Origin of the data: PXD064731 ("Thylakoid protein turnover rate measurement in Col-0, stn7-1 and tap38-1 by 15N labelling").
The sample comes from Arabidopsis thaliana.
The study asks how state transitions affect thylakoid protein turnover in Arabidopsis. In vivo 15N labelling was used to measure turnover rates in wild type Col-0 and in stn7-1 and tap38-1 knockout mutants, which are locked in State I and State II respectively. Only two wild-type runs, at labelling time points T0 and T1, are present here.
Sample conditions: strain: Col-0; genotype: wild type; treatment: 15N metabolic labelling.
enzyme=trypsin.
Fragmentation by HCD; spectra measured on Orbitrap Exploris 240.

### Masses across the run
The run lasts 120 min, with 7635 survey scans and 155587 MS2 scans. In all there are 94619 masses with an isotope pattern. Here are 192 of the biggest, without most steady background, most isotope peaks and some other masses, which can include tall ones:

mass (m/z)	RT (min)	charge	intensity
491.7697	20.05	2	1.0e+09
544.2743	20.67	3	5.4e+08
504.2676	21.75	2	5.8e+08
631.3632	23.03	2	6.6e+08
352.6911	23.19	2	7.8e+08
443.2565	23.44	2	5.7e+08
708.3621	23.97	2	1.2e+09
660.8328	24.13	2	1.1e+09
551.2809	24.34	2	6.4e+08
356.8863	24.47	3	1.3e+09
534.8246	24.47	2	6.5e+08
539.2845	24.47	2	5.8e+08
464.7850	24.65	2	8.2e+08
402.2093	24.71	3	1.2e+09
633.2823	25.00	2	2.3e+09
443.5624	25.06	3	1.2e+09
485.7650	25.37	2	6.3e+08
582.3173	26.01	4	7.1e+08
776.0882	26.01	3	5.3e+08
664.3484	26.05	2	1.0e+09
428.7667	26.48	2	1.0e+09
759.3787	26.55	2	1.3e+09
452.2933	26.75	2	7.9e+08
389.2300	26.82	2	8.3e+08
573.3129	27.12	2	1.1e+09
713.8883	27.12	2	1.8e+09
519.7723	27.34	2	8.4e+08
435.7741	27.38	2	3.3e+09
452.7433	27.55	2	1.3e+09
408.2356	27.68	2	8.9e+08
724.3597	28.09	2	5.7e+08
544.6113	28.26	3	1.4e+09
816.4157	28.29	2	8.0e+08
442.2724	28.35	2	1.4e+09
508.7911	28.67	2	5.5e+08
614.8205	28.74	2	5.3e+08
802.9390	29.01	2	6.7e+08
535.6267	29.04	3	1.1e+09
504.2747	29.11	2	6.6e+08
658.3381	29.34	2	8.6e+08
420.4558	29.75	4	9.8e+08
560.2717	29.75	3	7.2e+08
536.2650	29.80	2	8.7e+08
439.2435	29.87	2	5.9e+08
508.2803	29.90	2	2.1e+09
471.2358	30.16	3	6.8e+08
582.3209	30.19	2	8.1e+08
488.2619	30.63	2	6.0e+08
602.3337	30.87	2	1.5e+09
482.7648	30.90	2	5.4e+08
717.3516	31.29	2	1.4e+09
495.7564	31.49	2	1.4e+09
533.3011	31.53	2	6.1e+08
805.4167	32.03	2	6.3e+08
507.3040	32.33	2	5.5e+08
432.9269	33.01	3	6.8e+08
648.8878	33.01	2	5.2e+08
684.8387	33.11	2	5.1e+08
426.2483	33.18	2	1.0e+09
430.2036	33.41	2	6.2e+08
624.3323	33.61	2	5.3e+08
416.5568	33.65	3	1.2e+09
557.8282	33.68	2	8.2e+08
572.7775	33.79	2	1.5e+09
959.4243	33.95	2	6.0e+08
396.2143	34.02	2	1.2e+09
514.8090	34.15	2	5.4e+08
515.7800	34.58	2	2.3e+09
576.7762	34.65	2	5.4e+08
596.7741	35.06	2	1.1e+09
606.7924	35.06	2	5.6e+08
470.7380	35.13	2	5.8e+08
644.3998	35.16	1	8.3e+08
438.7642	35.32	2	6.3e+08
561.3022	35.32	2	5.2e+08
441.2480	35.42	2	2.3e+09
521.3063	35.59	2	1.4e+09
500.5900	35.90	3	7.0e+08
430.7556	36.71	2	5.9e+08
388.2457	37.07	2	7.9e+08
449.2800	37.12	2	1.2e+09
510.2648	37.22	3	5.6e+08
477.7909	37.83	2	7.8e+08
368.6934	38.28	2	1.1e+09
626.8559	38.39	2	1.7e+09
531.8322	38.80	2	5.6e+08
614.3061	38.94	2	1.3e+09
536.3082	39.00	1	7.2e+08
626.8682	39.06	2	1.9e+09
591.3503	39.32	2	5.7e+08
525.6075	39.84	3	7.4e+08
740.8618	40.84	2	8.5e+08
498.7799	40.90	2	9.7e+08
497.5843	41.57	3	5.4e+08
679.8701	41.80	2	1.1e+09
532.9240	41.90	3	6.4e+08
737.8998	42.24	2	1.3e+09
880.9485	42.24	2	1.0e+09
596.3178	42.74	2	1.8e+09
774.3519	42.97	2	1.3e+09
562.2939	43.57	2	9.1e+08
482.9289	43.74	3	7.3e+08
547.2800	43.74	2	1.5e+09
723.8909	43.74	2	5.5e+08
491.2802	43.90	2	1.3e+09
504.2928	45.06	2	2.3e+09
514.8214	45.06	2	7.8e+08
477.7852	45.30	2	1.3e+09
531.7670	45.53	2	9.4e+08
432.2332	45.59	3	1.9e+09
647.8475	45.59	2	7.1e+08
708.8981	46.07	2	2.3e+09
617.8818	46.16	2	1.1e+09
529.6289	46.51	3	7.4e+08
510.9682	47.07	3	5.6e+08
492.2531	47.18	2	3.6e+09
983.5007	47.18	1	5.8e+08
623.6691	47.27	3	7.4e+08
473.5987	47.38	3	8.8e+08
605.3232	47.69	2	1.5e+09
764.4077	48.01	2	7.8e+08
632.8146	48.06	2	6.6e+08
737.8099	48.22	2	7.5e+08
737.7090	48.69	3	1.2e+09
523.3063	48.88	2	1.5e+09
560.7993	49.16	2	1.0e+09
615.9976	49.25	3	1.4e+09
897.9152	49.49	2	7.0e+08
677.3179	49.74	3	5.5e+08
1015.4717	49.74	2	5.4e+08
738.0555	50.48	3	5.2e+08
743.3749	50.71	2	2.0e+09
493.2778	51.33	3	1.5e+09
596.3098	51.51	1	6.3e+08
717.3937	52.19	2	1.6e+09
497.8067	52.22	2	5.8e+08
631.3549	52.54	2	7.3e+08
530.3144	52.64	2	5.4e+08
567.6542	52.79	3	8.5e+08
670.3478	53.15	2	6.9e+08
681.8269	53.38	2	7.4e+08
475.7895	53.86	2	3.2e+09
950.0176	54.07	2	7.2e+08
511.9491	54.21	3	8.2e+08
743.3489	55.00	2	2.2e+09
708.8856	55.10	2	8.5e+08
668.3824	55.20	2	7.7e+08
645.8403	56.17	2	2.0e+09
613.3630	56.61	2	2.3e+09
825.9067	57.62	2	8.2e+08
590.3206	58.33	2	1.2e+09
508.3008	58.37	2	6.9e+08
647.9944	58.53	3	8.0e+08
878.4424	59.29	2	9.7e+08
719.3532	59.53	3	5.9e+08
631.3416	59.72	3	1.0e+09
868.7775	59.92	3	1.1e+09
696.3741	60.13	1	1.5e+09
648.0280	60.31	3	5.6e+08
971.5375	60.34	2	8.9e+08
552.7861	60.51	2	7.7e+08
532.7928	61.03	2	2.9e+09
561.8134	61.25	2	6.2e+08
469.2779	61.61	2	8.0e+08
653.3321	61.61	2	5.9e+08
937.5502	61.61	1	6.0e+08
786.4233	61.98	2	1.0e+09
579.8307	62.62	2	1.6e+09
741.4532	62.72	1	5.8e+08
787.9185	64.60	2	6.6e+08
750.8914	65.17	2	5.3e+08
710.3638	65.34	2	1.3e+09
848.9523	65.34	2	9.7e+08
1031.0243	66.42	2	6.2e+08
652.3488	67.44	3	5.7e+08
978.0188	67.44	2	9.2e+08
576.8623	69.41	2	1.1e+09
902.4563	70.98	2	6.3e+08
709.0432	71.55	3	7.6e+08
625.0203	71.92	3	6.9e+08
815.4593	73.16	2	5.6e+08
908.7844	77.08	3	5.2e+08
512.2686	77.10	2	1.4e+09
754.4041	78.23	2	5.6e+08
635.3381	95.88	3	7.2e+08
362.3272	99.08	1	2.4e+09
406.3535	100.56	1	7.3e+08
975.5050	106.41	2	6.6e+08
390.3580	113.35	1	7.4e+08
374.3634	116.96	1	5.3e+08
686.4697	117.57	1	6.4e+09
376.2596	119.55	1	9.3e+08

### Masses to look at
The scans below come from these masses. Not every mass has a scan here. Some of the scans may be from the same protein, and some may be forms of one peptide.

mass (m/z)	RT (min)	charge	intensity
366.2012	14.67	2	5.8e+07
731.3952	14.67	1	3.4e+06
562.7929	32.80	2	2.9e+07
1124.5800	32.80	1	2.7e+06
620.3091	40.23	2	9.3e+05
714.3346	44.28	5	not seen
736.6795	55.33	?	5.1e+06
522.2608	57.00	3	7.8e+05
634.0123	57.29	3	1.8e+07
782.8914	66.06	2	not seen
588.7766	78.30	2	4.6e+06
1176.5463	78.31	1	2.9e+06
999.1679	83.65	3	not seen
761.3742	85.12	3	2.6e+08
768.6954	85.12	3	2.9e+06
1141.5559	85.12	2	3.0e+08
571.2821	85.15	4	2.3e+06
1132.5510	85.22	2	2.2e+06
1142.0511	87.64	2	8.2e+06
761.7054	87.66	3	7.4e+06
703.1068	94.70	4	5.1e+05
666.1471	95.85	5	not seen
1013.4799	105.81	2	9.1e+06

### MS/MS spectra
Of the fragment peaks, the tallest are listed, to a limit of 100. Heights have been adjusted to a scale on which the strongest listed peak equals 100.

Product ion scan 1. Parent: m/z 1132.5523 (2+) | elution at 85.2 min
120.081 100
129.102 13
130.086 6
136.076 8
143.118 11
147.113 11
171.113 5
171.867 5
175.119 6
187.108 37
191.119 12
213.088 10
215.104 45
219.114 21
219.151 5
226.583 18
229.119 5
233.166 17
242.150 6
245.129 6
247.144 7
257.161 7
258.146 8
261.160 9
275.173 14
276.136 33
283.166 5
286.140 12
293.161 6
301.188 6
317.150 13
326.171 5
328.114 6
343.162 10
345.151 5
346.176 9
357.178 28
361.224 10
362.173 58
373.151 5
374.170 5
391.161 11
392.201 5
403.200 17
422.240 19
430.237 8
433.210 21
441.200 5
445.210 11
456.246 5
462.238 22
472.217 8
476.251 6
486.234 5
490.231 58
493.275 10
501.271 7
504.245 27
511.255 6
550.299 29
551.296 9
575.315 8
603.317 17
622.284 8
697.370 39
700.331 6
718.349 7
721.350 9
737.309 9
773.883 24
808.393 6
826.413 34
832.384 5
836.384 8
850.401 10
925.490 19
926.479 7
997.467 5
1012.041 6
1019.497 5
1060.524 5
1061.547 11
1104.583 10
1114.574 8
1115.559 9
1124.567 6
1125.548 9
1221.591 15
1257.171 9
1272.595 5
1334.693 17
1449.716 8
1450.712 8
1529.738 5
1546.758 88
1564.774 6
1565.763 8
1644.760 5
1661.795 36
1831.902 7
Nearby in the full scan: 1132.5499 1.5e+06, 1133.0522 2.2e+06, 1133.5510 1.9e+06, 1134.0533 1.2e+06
Matches:
1. DVFAGIDPDLD[-18.0106]AQVEFGAFQK (confidence 0.90)
From: Photosystem II CP47 reaction center protein (psbB, P56777)
Labelled peaks:
120.081,imm(F)
1546.758,y14
362.173,b3
490.231,b5
215.104,b2
697.370,y6
187.108,a2
1661.795,y15
826.413,y7
276.136,int FQ
550.299,y5
357.178,int QVE
504.245,int QVEF
773.883,y14^2
462.238,a5
219.114,int FA
433.210,b4
422.240,y3
925.490,y8
603.317,b6
1334.693,y12
1221.591,y11
275.173,y2
129.102,y1-18
286.140,int GID
191.119,int FA-28
147.113,y1
143.118,int GI-28
493.275,y4
213.088,int DP
1450.712,y13+i
622.284,int PDLD[-18.0106]AQ
258.146,y2-17
1449.716,y13
472.217,b5-18
247.144,int VF
1831.902,y17
257.161,y2-18
718.349,b7
476.251,y4-17
130.086,y1-17
242.150,int AGI
700.331,b7-18
1124.567,y10
808.393,y7-18
328.114,int DPD
219.151,int VF-28
1529.738,y14-17
171.113,int GI
441.200,int IDPD
326.171,int IDP
229.119,int ID
1644.760,y15-17

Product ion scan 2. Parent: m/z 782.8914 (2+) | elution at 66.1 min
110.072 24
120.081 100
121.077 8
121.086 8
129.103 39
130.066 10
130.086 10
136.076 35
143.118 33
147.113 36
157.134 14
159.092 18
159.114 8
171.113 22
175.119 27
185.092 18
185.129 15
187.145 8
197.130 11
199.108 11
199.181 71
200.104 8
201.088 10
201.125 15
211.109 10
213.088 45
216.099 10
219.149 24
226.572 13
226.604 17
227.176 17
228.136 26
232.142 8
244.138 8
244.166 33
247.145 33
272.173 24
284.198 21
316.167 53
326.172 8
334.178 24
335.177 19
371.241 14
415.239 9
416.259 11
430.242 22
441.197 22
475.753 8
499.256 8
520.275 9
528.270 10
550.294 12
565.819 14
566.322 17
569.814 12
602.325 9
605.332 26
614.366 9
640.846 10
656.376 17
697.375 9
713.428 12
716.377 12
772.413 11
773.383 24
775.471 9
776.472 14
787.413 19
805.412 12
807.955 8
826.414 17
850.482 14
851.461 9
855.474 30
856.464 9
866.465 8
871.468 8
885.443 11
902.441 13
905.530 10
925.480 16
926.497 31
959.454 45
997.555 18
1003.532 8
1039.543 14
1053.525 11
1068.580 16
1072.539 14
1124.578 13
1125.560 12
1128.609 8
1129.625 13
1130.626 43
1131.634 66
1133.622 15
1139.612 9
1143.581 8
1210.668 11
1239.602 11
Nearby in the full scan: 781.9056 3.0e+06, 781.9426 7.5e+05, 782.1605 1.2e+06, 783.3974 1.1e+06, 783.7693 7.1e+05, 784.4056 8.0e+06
Relative to scan 1, the neutral mass is about 699.32 Da lighter. The peaks in common include scan 1's y1, y5, y6, y7, y8 and y10.
Matches:
1. PDLDAQVEFGAFQK (confidence 0.95)
From: Photosystem II CP47 reaction center protein (psbB, P56777)
Labelled peaks:
120.081,imm(F)
213.088,b2
129.103,y1-18
147.113,y1
441.197,b4
185.092,a2
826.414,y7
925.480,y8
1124.578,y10
550.294,y5
1239.602,y11
130.086,y1-17
697.375,y6
326.172,b3
121.086,imm(F)+i

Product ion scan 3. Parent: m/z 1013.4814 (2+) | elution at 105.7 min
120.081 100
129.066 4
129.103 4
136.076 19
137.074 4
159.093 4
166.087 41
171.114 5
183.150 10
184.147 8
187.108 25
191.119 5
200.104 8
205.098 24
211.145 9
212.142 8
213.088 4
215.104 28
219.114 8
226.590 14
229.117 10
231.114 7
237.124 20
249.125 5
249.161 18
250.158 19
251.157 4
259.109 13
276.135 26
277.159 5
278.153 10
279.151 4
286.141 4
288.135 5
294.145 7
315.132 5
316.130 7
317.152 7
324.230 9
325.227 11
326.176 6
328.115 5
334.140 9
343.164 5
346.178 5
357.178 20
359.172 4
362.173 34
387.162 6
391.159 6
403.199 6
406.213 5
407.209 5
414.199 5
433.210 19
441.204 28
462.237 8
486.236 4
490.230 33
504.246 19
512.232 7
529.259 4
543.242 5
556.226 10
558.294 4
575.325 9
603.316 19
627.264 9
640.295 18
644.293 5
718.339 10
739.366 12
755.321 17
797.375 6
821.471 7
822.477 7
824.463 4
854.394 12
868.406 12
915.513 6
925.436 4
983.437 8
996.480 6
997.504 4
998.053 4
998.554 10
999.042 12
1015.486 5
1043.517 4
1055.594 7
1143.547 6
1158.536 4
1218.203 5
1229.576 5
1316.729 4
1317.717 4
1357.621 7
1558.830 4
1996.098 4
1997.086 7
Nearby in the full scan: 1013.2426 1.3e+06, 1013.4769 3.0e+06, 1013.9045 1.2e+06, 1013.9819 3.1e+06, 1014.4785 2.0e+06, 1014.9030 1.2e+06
Against scan 1, this peptide measures about 238.14 Da lighter. The peaks in common include that scan's b2, b3, b4, b5, b6 and b7. Shifted by that mass: scan 1's y11 to 983.437 (y9 here).
Matches:
1. DVFAGIDPDLDAQVEFGAF (confidence 0.99)
From: Photosystem II CP47 reaction center protein (psbB, P56777)
Labelled peaks:
120.081,imm(F)
166.087,y1
362.173,b3
490.230,b5
215.104,b2
276.135,y3-18
187.108,a2
357.178,int QVE
237.124,y2
603.316,b6
433.210,b4
504.246,int QVEF
640.295,int PDLDAQ
718.339,b7
334.140,int EFG
983.437,y9
462.237,a5
219.114,y2-18
1357.621,b13
294.145,y3
316.130,int EFG-18
797.375,y7
414.199,int DAQV
315.132,int DAQ
328.115,int DPD
1229.576,b12
1158.536,b11
1043.517,b10
286.141,int GID

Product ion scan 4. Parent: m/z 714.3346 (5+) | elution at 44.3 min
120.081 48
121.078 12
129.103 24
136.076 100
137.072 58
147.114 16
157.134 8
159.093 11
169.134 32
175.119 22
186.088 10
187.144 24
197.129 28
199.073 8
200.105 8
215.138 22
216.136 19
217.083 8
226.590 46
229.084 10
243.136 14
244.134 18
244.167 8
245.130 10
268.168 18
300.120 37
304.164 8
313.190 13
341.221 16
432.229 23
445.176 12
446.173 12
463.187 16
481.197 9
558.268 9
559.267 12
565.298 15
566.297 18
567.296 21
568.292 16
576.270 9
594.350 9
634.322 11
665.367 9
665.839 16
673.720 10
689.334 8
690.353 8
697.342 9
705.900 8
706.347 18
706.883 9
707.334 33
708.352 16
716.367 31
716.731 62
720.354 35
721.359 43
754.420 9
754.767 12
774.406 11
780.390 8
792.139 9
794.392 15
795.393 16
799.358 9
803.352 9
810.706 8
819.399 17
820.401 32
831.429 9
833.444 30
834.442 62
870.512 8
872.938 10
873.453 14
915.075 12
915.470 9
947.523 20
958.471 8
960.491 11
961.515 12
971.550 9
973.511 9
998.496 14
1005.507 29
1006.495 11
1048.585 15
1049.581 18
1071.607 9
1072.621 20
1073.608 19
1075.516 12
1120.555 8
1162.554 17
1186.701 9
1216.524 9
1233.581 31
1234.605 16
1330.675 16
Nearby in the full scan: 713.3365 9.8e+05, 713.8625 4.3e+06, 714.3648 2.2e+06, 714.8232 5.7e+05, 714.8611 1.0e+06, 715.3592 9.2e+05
Matches: none found

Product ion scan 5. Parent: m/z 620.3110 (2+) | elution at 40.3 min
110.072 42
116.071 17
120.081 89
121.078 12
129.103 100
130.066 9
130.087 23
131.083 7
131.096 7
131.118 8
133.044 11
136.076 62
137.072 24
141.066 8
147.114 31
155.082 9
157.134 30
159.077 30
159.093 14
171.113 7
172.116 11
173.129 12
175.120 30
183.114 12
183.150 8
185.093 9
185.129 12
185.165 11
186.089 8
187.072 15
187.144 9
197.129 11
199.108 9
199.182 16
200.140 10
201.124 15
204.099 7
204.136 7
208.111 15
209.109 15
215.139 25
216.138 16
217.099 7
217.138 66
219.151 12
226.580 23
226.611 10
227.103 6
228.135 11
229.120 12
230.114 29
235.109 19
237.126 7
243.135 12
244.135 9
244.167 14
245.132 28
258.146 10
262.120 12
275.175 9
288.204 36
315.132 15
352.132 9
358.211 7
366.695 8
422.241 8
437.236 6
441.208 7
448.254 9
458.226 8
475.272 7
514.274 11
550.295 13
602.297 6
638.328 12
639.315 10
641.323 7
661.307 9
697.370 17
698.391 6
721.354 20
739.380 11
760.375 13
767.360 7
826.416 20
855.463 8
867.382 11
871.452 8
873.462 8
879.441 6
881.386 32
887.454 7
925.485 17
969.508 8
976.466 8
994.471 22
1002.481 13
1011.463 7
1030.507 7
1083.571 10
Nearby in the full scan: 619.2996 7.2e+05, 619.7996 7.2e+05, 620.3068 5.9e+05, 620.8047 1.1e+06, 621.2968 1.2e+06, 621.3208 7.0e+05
Compared with scan 2, the neutral mass is about 325.16 Da lighter. The peaks in common include that scan's y1, y5, y6, y7 and y8.
Matches:
1. DAQVEFGAFQK (confidence 0.98)
From: Photosystem II CP47 reaction center protein (psbB, P56777)
Labelled peaks:
129.103,y1-18
120.081,imm(F)
147.114,y1
159.077,a2
130.087,y1-17
826.416,y7
925.485,y8
697.370,y6
187.072,b2
315.132,b3
550.295,y5
258.146,y2-17
275.175,y2
422.241,y3
475.272,y4-18

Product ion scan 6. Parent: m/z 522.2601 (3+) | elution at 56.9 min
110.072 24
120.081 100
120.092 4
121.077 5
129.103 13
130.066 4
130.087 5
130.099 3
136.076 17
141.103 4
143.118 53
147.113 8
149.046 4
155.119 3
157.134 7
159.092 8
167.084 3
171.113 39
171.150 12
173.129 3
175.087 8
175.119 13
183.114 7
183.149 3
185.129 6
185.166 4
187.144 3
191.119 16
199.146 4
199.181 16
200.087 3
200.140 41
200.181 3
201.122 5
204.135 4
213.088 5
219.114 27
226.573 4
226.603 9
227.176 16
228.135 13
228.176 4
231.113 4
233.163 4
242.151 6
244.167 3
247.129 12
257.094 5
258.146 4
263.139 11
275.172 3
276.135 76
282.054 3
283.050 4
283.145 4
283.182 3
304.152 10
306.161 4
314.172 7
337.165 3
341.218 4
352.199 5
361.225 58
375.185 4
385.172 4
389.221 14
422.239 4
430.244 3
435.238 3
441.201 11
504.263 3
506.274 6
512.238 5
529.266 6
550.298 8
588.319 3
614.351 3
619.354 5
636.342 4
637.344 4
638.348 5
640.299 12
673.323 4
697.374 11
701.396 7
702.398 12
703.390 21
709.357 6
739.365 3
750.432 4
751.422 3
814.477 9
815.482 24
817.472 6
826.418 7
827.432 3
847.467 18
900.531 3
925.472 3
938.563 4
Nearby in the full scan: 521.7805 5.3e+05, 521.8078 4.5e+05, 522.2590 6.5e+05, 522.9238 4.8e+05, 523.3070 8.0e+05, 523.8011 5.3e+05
Same neutral mass as scan 2, at another charge, but 9 min earlier. The peaks in common include that scan's b2, b4, y1, y5, y6, y7 and y8.
Matches:
1. PDLDAQVEFGAFQK (confidence 0.98)
From: Photosystem II CP47 reaction center protein (psbB, P56777)
Labelled peaks:
120.081,imm(F)
129.103,y1-18
640.299,b6
697.374,y6
441.201,b4
550.298,y5
147.113,y1
826.418,y7
130.087,y1-17
213.088,b2
512.238,b5
422.239,y3
258.146,y2-17
275.172,y2
739.365,b7
925.472,y8

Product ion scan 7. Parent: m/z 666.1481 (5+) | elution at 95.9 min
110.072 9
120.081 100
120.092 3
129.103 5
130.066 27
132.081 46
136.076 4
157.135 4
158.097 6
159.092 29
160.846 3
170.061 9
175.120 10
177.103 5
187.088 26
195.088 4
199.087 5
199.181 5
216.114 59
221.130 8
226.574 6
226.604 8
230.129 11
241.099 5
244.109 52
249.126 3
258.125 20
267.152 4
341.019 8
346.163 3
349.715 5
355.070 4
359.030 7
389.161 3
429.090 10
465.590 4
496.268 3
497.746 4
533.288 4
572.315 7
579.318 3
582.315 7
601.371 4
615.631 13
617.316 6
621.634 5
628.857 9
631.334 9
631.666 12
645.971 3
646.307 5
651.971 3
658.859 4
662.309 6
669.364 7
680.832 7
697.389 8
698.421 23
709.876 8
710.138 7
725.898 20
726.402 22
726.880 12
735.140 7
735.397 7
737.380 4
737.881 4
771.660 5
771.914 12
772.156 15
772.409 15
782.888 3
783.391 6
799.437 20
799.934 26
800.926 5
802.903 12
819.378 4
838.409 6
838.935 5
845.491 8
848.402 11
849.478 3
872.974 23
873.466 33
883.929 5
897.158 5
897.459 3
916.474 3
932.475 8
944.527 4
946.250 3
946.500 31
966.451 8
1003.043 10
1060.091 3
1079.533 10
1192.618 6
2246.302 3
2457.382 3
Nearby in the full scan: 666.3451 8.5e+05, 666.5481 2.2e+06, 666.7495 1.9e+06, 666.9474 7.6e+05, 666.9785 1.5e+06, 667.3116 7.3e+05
Matches:
1. GWFTFGHASFALLFFFGHIWHGARTLFR (confidence 0.90)
From: Photosystem II CP47 reaction center protein (psbB, P56777)
Labelled peaks:
120.081,imm(F)
216.114,a2
244.109,b2
946.500,y15^2
159.092,imm(W)
799.934,y13^2+i
872.974,y14^2
726.402,y12^2+i
799.437,y13^2
725.898,y12^2
631.666,y15^3+i
175.120,y1
1003.043,y16^2
631.334,y15^3
628.857,y10^2
110.072,imm(H)
697.389,y11^2
572.315,y9^2
582.315,y14^3
783.391,b14-18^2+i
533.288,y13^3
782.888,b14-18^2

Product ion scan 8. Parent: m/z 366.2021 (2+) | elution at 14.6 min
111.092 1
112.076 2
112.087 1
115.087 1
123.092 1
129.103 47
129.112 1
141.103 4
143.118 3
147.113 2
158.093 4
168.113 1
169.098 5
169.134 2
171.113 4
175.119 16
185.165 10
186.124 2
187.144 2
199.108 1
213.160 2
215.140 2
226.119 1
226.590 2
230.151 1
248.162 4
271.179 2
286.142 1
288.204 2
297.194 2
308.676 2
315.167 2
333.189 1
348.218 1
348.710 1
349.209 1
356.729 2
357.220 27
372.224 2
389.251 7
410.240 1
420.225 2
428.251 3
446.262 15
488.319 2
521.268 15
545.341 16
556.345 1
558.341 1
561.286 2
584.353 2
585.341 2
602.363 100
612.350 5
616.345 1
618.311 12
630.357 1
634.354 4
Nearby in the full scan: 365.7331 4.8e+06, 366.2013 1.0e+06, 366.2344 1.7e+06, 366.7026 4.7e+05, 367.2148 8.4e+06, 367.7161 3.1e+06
Matches:
1. LGDPTTK (confidence 0.90)
From: Photosystem II CP47 reaction center protein (psbB, P56777) (or a close relative)
Labelled peaks:
129.103,y1-18
446.262,y4
618.311,y6
171.113,b2
248.162,y2
428.251,y4-18
143.118,a2
561.286,y5
147.113,y1
349.209,y3
286.142,b3
230.151,y2-18

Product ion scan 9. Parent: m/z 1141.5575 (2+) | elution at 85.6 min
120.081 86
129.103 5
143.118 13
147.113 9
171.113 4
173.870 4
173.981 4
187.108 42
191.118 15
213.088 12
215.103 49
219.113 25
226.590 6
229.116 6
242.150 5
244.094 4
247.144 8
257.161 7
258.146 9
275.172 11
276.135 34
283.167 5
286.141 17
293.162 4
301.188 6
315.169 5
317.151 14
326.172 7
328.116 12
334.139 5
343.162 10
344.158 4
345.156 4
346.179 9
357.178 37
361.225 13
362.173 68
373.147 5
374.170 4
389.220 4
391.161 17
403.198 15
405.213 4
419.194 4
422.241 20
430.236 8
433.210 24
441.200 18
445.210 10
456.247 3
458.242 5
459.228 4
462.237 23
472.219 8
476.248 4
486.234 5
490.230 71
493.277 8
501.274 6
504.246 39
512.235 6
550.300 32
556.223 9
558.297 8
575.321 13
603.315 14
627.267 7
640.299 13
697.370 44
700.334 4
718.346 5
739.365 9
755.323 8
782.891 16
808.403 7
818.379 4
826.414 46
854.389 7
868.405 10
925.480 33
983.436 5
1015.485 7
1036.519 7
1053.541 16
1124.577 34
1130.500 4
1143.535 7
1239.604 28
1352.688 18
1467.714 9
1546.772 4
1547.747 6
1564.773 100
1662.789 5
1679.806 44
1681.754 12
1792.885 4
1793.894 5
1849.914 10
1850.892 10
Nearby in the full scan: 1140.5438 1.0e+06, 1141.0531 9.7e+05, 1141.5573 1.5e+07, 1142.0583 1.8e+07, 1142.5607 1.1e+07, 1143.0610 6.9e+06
Relative to scan 1, this peptide measures about 18.01 Da heavier. Shared peaks include that scan's y2, y3, y4, y5, y6, y7, y8 and y10. Shifted by that mass, divided by the ion's charge: scan 1's y11 to 1239.604, y12 to 1352.688, y13 to 1467.714, y14 to 1564.773, y14^2 to 782.891.
Matches:
1. DVFAGIDPDLDAQVEFGAFQK (confidence 0.99)
From: Photosystem II CP47 reaction center protein (psbB, P56777)
Labelled peaks:
1564.773,y14
120.081,imm(F)
490.230,b5
362.173,b3
215.103,b2
826.414,y7
697.370,y6
1679.806,y15
187.108,a2
504.246,int QVEF
357.178,int QVE
276.135,int FQ
1124.577,y10
925.480,y8
550.300,y5
1239.604,y11
219.113,int FA
433.210,b4
462.237,a5
422.241,y3
441.200,int IDPD
1352.688,y12
286.141,int GID
1053.541,y9
782.891,y14^2
191.118,int FA-28
603.315,b6
640.299,int PDLDAQ
143.118,int GI-28
575.321,a6
213.088,int DP
328.116,int DPD
275.172,y2
1849.914,y17
147.113,y1
1467.714,y13
258.146,y2-17
493.277,y4
247.144,int VF
472.219,b5-18
1036.519,y9-17
326.172,int IDP
808.403,y7-18
257.161,y2-18
512.235,int PDLDA
1547.747,y14-17
334.139,int EFG
129.103,y1-18
242.150,int AGI
718.346,b7
1793.894,y16+i
171.113,int GI
344.158,b3-18
389.220,int FAGI
1546.772,y14-18
476.248,y4-17
1792.885,y16
405.213,y3-17
700.334,b7-18

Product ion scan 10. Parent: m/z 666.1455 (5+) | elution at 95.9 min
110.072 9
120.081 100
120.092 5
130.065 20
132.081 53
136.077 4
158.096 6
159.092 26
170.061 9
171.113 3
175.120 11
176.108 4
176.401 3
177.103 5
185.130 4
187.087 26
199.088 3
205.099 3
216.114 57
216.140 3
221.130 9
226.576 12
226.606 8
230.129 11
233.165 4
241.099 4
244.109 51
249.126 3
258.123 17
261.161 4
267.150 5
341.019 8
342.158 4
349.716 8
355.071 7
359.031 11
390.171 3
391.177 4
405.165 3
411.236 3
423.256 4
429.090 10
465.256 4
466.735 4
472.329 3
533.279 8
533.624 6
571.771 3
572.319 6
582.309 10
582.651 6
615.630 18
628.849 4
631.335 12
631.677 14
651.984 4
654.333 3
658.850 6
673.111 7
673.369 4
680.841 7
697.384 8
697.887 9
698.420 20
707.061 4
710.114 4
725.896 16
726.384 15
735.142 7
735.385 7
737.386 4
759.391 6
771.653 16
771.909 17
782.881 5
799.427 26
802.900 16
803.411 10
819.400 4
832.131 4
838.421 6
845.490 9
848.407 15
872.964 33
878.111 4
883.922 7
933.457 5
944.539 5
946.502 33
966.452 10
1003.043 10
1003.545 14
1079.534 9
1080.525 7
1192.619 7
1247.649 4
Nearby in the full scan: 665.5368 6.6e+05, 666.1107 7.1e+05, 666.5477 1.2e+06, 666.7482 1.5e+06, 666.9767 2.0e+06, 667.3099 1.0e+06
The same precursor as scan 7 and at about the same time. Shared peaks include that scan's y12^2, y13^2, y13^3, y14^2, y14^3, y15^2, y15^3 and y16^2.
Matches:
1. GWFTFGHASFALLFFFGHIWHGARTLFR (confidence 0.90)
From: Photosystem II CP47 reaction center protein (psbB, P56777)
Labelled peaks:
120.081,imm(F)
216.114,a2
244.109,b2
872.964,y14^2
946.502,y15^2
799.427,y13^2
159.092,imm(W)
725.896,y12^2
1003.545,y16^2+i
631.335,y15^3
175.120,y1
1003.043,y16^2
582.309,y14^3
110.072,imm(H)
697.887,y11^2+i
221.130,int FT-28
697.384,y11^2
533.279,y13^3
572.319,y9^2
177.103,int FG-28
782.881,b14-18^2
465.256,y11^3
342.158,int FGH
832.131,y21^3
261.161,int LF
233.165,int LF-28
628.849,y10^2
391.177,b3
185.130,int AL
1247.649,y21^2
205.099,int FG
249.126,int FT

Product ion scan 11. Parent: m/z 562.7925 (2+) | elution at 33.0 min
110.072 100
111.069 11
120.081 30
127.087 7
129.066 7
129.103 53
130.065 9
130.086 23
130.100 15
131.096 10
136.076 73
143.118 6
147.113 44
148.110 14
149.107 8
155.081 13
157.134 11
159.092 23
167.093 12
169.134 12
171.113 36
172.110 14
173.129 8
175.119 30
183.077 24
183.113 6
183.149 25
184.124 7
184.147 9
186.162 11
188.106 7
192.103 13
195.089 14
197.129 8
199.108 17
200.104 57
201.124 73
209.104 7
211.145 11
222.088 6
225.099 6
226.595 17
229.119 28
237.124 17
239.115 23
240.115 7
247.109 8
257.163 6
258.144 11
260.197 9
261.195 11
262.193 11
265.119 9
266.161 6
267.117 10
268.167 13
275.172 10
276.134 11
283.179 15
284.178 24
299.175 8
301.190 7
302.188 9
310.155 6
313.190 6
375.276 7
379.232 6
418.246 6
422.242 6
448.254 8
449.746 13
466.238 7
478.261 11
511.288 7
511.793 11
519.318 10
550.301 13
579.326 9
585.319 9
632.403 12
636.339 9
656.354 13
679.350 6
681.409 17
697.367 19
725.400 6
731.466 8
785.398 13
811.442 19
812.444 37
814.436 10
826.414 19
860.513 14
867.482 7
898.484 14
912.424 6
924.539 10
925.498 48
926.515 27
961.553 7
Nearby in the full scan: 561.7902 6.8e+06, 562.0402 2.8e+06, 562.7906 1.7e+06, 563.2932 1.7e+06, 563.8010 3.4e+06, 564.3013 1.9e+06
Relative to scan 5, the neutral mass is about 115.04 Da lighter. Recurring here: scan 5's y1, y2, y3, y5, y6 and y7.
Matches:
1. AQVEFGAFQK (confidence 0.99)
From: Photosystem II CP47 reaction center protein (psbB, P56777)
Labelled peaks:
200.104,b2
129.103,y1-18
147.113,y1
120.081,imm(F)
183.077,b2-17
130.086,y1-17
697.367,y6
826.414,y7
172.110,a2
550.301,y5
258.144,y2-17
275.172,y2
299.175,b3
422.242,y3
257.163,y2-18

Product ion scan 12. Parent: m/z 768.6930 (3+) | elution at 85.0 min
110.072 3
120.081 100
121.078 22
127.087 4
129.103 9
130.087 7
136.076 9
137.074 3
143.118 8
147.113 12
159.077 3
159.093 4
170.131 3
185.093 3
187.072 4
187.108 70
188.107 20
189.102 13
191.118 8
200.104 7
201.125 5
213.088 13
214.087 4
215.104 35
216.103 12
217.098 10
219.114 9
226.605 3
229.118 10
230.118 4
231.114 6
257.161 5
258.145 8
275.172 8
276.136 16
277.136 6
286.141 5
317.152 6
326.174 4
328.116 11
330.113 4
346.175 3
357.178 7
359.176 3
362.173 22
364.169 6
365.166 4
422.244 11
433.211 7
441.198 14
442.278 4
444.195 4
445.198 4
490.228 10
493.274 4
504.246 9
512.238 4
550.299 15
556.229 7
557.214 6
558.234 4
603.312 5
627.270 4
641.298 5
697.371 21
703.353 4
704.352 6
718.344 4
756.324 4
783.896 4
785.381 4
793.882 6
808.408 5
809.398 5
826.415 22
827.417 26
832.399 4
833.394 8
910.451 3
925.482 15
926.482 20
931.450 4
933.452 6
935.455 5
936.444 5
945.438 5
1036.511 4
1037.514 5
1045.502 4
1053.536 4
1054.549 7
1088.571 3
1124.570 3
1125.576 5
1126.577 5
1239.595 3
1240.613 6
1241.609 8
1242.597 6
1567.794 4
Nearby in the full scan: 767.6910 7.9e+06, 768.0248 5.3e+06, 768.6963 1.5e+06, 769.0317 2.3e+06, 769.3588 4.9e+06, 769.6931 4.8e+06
Against scan 9, this peptide measures about 21.96 Da heavier. The peaks in common include that scan's y4, y5, y6, y7, y8, y9, y10 and y11. Shifted by that mass, divided by the ion's charge: that scan's y14^2 to 793.882.
Matches:
1. DVFAGIDPDLDAQVEFGAFQK + a sodium ion in place of a proton (+21.982 Da) (site open) (confidence 0.90)
From: Photosystem II CP47 reaction center protein (psbB, P56777)
Labelled peaks:
120.081,imm(F)
187.108,a2
215.104,b2
362.173,b3
826.415,y7
697.371,y6
276.136,int FQ
550.299,y5
925.482,y8
213.088,int DP
147.113,y1
422.244,y3
490.228,b5
229.118,int ID
219.114,int FA
504.246,int QVEF
129.103,y1-18
191.118,int FA-28
275.172,y2
258.145,y2-17
130.087,y1-17
357.178,int QVE
200.104,int AQ
433.211,b4
793.882,y14^2
603.312,b6
286.141,int GID
257.161,y2-18
809.398,y7-17
1037.514,y9-17+i
808.408,y7-18
201.125,int ID-28
936.444,y17^2
1053.536,y9
718.344,b7
1036.511,y9-17
493.274,y4
187.072,int DA
326.174,int IDP
1045.502,y19^2
185.093,int DP-28
1124.570,y10
159.077,int DA-28
1239.595,y11

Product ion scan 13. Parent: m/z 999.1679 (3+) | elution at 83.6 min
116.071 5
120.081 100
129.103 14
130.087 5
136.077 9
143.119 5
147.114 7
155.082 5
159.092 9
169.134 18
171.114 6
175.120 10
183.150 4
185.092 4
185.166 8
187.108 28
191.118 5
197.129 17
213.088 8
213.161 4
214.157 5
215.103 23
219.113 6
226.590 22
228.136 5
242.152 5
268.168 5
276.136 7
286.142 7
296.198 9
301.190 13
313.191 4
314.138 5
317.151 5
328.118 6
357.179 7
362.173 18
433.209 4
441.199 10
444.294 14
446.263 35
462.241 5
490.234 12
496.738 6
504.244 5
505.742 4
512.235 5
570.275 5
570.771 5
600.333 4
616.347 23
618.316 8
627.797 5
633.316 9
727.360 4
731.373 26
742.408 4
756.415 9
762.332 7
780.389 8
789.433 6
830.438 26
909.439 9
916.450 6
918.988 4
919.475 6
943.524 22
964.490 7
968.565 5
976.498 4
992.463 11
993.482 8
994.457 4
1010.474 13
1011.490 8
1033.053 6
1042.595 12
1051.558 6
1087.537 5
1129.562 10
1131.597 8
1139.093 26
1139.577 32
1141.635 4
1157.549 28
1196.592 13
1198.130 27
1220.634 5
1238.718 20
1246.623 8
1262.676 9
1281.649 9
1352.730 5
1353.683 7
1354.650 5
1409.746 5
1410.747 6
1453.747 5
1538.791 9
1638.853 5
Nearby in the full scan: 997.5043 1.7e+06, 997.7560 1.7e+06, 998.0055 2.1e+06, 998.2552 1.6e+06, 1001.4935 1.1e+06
Matches:
1. DVFAGIDPDLDAQVEFGAFQKLGDPTTK with an M+1 precursor (confidence 0.99)
From: Photosystem II CP47 reaction center protein (psbB, P56777)
Labelled peaks:
120.081,imm(F)
446.263,y4
187.108,a2
1139.093,y21^2
215.103,b2
362.173,b3
129.103,y1-18
1196.592,y22^2
490.234,b5
441.199,int IDPD
1281.649,y24^2
1538.791,y14
1262.676,y12
618.316,y6
276.136,int FAG
147.114,y1
357.179,int QVE
286.142,int GID
1033.053,y19^2
1410.747,y13+i
328.118,int DPD
1409.746,y13
504.244,int QVEF
512.235,int PDLDA
116.071,y2-17^2
314.138,int DPT
130.087,y1-17
242.152,int AGI
433.209,b4
976.498,y18^2
918.988,y17^2

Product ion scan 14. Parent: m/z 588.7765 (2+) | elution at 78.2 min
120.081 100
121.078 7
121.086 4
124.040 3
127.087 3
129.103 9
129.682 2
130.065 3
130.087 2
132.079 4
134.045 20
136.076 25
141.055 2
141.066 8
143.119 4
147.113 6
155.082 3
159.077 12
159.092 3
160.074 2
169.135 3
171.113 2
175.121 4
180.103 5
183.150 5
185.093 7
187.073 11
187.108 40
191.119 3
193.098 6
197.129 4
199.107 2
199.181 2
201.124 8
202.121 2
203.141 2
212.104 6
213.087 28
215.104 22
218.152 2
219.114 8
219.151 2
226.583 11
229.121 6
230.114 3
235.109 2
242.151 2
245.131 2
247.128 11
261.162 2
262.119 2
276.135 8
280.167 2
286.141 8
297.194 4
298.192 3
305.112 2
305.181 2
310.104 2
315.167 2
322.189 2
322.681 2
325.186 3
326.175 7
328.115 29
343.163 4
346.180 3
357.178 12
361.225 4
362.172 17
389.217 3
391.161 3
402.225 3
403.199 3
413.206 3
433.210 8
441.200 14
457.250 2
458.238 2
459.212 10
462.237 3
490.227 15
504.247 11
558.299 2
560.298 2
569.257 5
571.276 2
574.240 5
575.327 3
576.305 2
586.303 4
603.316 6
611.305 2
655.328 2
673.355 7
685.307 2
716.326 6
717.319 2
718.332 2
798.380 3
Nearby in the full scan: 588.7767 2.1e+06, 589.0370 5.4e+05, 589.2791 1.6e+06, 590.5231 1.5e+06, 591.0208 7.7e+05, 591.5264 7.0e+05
Compared with scan 3, the neutral mass is about 849.41 Da lighter. Shared peaks include that scan's b2, b3, b4, b5, b6 and b7.
Matches:
1. DVFAGIDPDLD (confidence 0.99)
From: Photosystem II CP47 reaction center protein (psbB, P56777)
Labelled peaks:
120.081,imm(F)
187.108,a2
328.115,int DPD
215.104,b2
134.045,y1
362.172,b3
490.227,b5
441.200,y4-18
357.178,int AGID
247.128,y2
459.212,y4
286.141,int GID
433.210,b4
276.135,int FAG
603.316,b6
229.121,y2-18
574.240,y5
121.086,imm(F)+i
462.237,a5
389.217,int FAGI
242.151,int AGI
718.332,b7

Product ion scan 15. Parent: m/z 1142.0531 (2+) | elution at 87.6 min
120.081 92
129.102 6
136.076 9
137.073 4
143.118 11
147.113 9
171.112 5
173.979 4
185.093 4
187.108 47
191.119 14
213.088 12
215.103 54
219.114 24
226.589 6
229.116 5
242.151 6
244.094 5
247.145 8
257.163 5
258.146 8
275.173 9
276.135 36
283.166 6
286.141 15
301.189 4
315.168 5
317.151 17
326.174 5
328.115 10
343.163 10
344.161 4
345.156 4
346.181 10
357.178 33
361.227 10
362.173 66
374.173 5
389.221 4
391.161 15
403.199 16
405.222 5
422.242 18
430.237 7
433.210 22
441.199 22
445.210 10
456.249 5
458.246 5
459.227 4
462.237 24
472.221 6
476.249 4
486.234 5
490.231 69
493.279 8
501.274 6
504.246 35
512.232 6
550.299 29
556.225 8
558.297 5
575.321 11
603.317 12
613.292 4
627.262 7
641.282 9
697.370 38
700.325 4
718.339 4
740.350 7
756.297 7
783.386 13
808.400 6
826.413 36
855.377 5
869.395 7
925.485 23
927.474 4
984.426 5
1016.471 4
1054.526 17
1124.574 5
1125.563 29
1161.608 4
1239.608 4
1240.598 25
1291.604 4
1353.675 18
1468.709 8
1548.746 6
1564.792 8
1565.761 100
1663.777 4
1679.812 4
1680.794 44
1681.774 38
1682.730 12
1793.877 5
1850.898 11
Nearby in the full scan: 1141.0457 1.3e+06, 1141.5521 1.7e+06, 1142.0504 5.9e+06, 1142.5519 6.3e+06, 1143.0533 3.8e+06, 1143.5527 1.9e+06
Against scan 9, the neutral mass is about 0.99 Da heavier. The peaks in common include that scan's y1, y2, y3, y4, y5, y6, y7 and y8. Moved by the same mass: that scan's y9 to 1054.526, y10 to 1125.563, y11 to 1240.598, y12 to 1353.675, y13 to 1468.709.
Matches:
1. DVFAGIDPDLDAQ[+0.9840]VEFGAFQK (confidence 0.99)
From: Photosystem II CP47 reaction center protein (psbB, P56777)
Labelled peaks:
1565.761,y14
120.081,imm(F)
490.231,b5
362.173,b3
215.103,b2
187.108,a2
1680.794,y15
697.370,y6
276.135,int FQ
826.413,y7
357.178,int AGID
550.299,y5
1125.563,y10
1240.598,y11
219.114,int FA
462.237,a5
925.485,y8
433.210,b4
441.199,int IDPD
1353.675,y12
422.242,y3
1054.526,y9
286.141,int GID
191.119,int FA-28
783.386,y14^2
603.317,b6
213.088,int DP
143.118,int GI-28
575.321,a6
1850.898,y17
328.115,int DPD
641.282,int PDLDAQ[+0.9840]
275.173,y2
147.113,y1
258.146,y2-17
493.279,y4
247.145,int VF
1468.709,y13
129.102,y1-18
808.400,y7-18
472.221,b5-18
1548.746,y14-17
242.151,int AGI
326.174,int IDP
257.163,y2-18
171.112,int GI
1793.877,y16
1663.777,y15-17
718.339,b7
700.325,b7-18
476.249,y4-17
389.221,int FAGI
185.093,int DP-28
344.161,b3-18

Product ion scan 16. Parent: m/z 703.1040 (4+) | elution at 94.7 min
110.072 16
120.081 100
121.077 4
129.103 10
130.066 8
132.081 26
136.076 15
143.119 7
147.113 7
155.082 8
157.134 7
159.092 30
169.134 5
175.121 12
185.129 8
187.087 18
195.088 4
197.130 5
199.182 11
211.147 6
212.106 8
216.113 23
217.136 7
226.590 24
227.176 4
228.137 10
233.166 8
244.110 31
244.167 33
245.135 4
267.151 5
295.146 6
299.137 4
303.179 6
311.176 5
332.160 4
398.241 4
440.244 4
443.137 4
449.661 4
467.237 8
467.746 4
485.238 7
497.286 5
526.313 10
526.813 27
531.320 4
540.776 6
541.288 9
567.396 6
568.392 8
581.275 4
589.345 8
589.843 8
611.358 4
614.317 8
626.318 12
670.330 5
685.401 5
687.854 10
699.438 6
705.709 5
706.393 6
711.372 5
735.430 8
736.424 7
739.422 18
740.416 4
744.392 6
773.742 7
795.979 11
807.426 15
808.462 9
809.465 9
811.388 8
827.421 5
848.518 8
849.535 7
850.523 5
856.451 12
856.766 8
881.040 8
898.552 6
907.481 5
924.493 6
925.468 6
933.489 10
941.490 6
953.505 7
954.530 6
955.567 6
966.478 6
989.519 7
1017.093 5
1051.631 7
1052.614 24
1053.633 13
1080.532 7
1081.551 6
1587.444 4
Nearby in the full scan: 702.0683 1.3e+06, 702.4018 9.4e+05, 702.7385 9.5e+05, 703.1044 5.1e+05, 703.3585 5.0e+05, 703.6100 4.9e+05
Compared with scan 10, this peptide measures about 517.30 Da lighter. The peaks in common include that scan's b2 and y1. Shifted by that mass, divided by the ion's charge: that scan's y12^2 to 467.237 (y8^2 here), y13^2 to 540.776 (y9^2 here), y14^2 to 614.317 (y10^2 here), y15^2 to 687.854 (y11^2 here), y16^2 to 744.392 (y12^2 here).
Matches:
1. GWFTFGHASFALLFFFGHIWHGAR (confidence 0.90)
From: Photosystem II CP47 reaction center protein (psbB, P56777)
Labelled peaks:
120.081,imm(F)
244.110,b2
159.092,imm(W)
216.113,a2
110.072,imm(H)
626.318,y5
175.121,y1
687.854,y11^2
933.489,y8
614.317,y10^2
467.237,y8^2
212.106,y4-17^2
1080.532,y9
953.505,y16^2
744.392,y12^2
303.179,y3
540.776,y9^2
440.244,y4

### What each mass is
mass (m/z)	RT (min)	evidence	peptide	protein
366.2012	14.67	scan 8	LGDPTTK	psbB (or a close relative)
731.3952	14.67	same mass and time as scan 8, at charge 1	LGDPTTK	psbB (or a close relative)
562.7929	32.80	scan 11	AQVEFGAFQK	psbB
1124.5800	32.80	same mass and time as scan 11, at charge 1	AQVEFGAFQK	psbB
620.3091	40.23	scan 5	DAQVEFGAFQK	psbB
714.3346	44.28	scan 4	unlabelled	-
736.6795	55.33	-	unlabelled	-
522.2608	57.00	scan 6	PDLDAQVEFGAFQK	psbB
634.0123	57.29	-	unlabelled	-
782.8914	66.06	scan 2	PDLDAQVEFGAFQK	psbB
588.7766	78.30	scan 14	DVFAGIDPDLD	psbB
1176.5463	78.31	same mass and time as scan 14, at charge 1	DVFAGIDPDLD	psbB
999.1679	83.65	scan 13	DVFAGIDPDLDAQVEFGAFQKLGDPTTK with an M+1 precursor	psbB
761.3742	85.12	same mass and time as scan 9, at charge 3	DVFAGIDPDLDAQVEFGAFQK	psbB
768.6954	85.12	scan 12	DVFAGIDPDLDAQVEFGAFQK + a sodium ion in place of a proton (+21.982 Da) (site open)	psbB
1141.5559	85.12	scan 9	DVFAGIDPDLDAQVEFGAFQK	psbB
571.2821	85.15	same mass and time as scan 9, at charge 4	DVFAGIDPDLDAQVEFGAFQK	psbB
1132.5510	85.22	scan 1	DVFAGIDPDLD[-18.0106]AQVEFGAFQK	psbB
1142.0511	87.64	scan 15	DVFAGIDPDLDAQ[+0.9840]VEFGAFQK	psbB
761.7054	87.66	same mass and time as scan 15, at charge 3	DVFAGIDPDLDAQ[+0.9840]VEFGAFQK	psbB
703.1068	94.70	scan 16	GWFTFGHASFALLFFFGHIWHGAR	psbB
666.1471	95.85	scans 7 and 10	GWFTFGHASFALLFFFGHIWHGARTLFR	psbB
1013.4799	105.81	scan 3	DVFAGIDPDLDAQVEFGAF	psbB

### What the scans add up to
- Scans 1, 2, 3, 5, 6, 7, 8, 9, 10, 11, 12, 13, 14, 15 and 16: 10 peptides of Photosystem II CP47 reaction center protein (psbB, P56777). These scans cover residues 449-504 of its 508 residues. 1 of the peptides could also come from a close relative.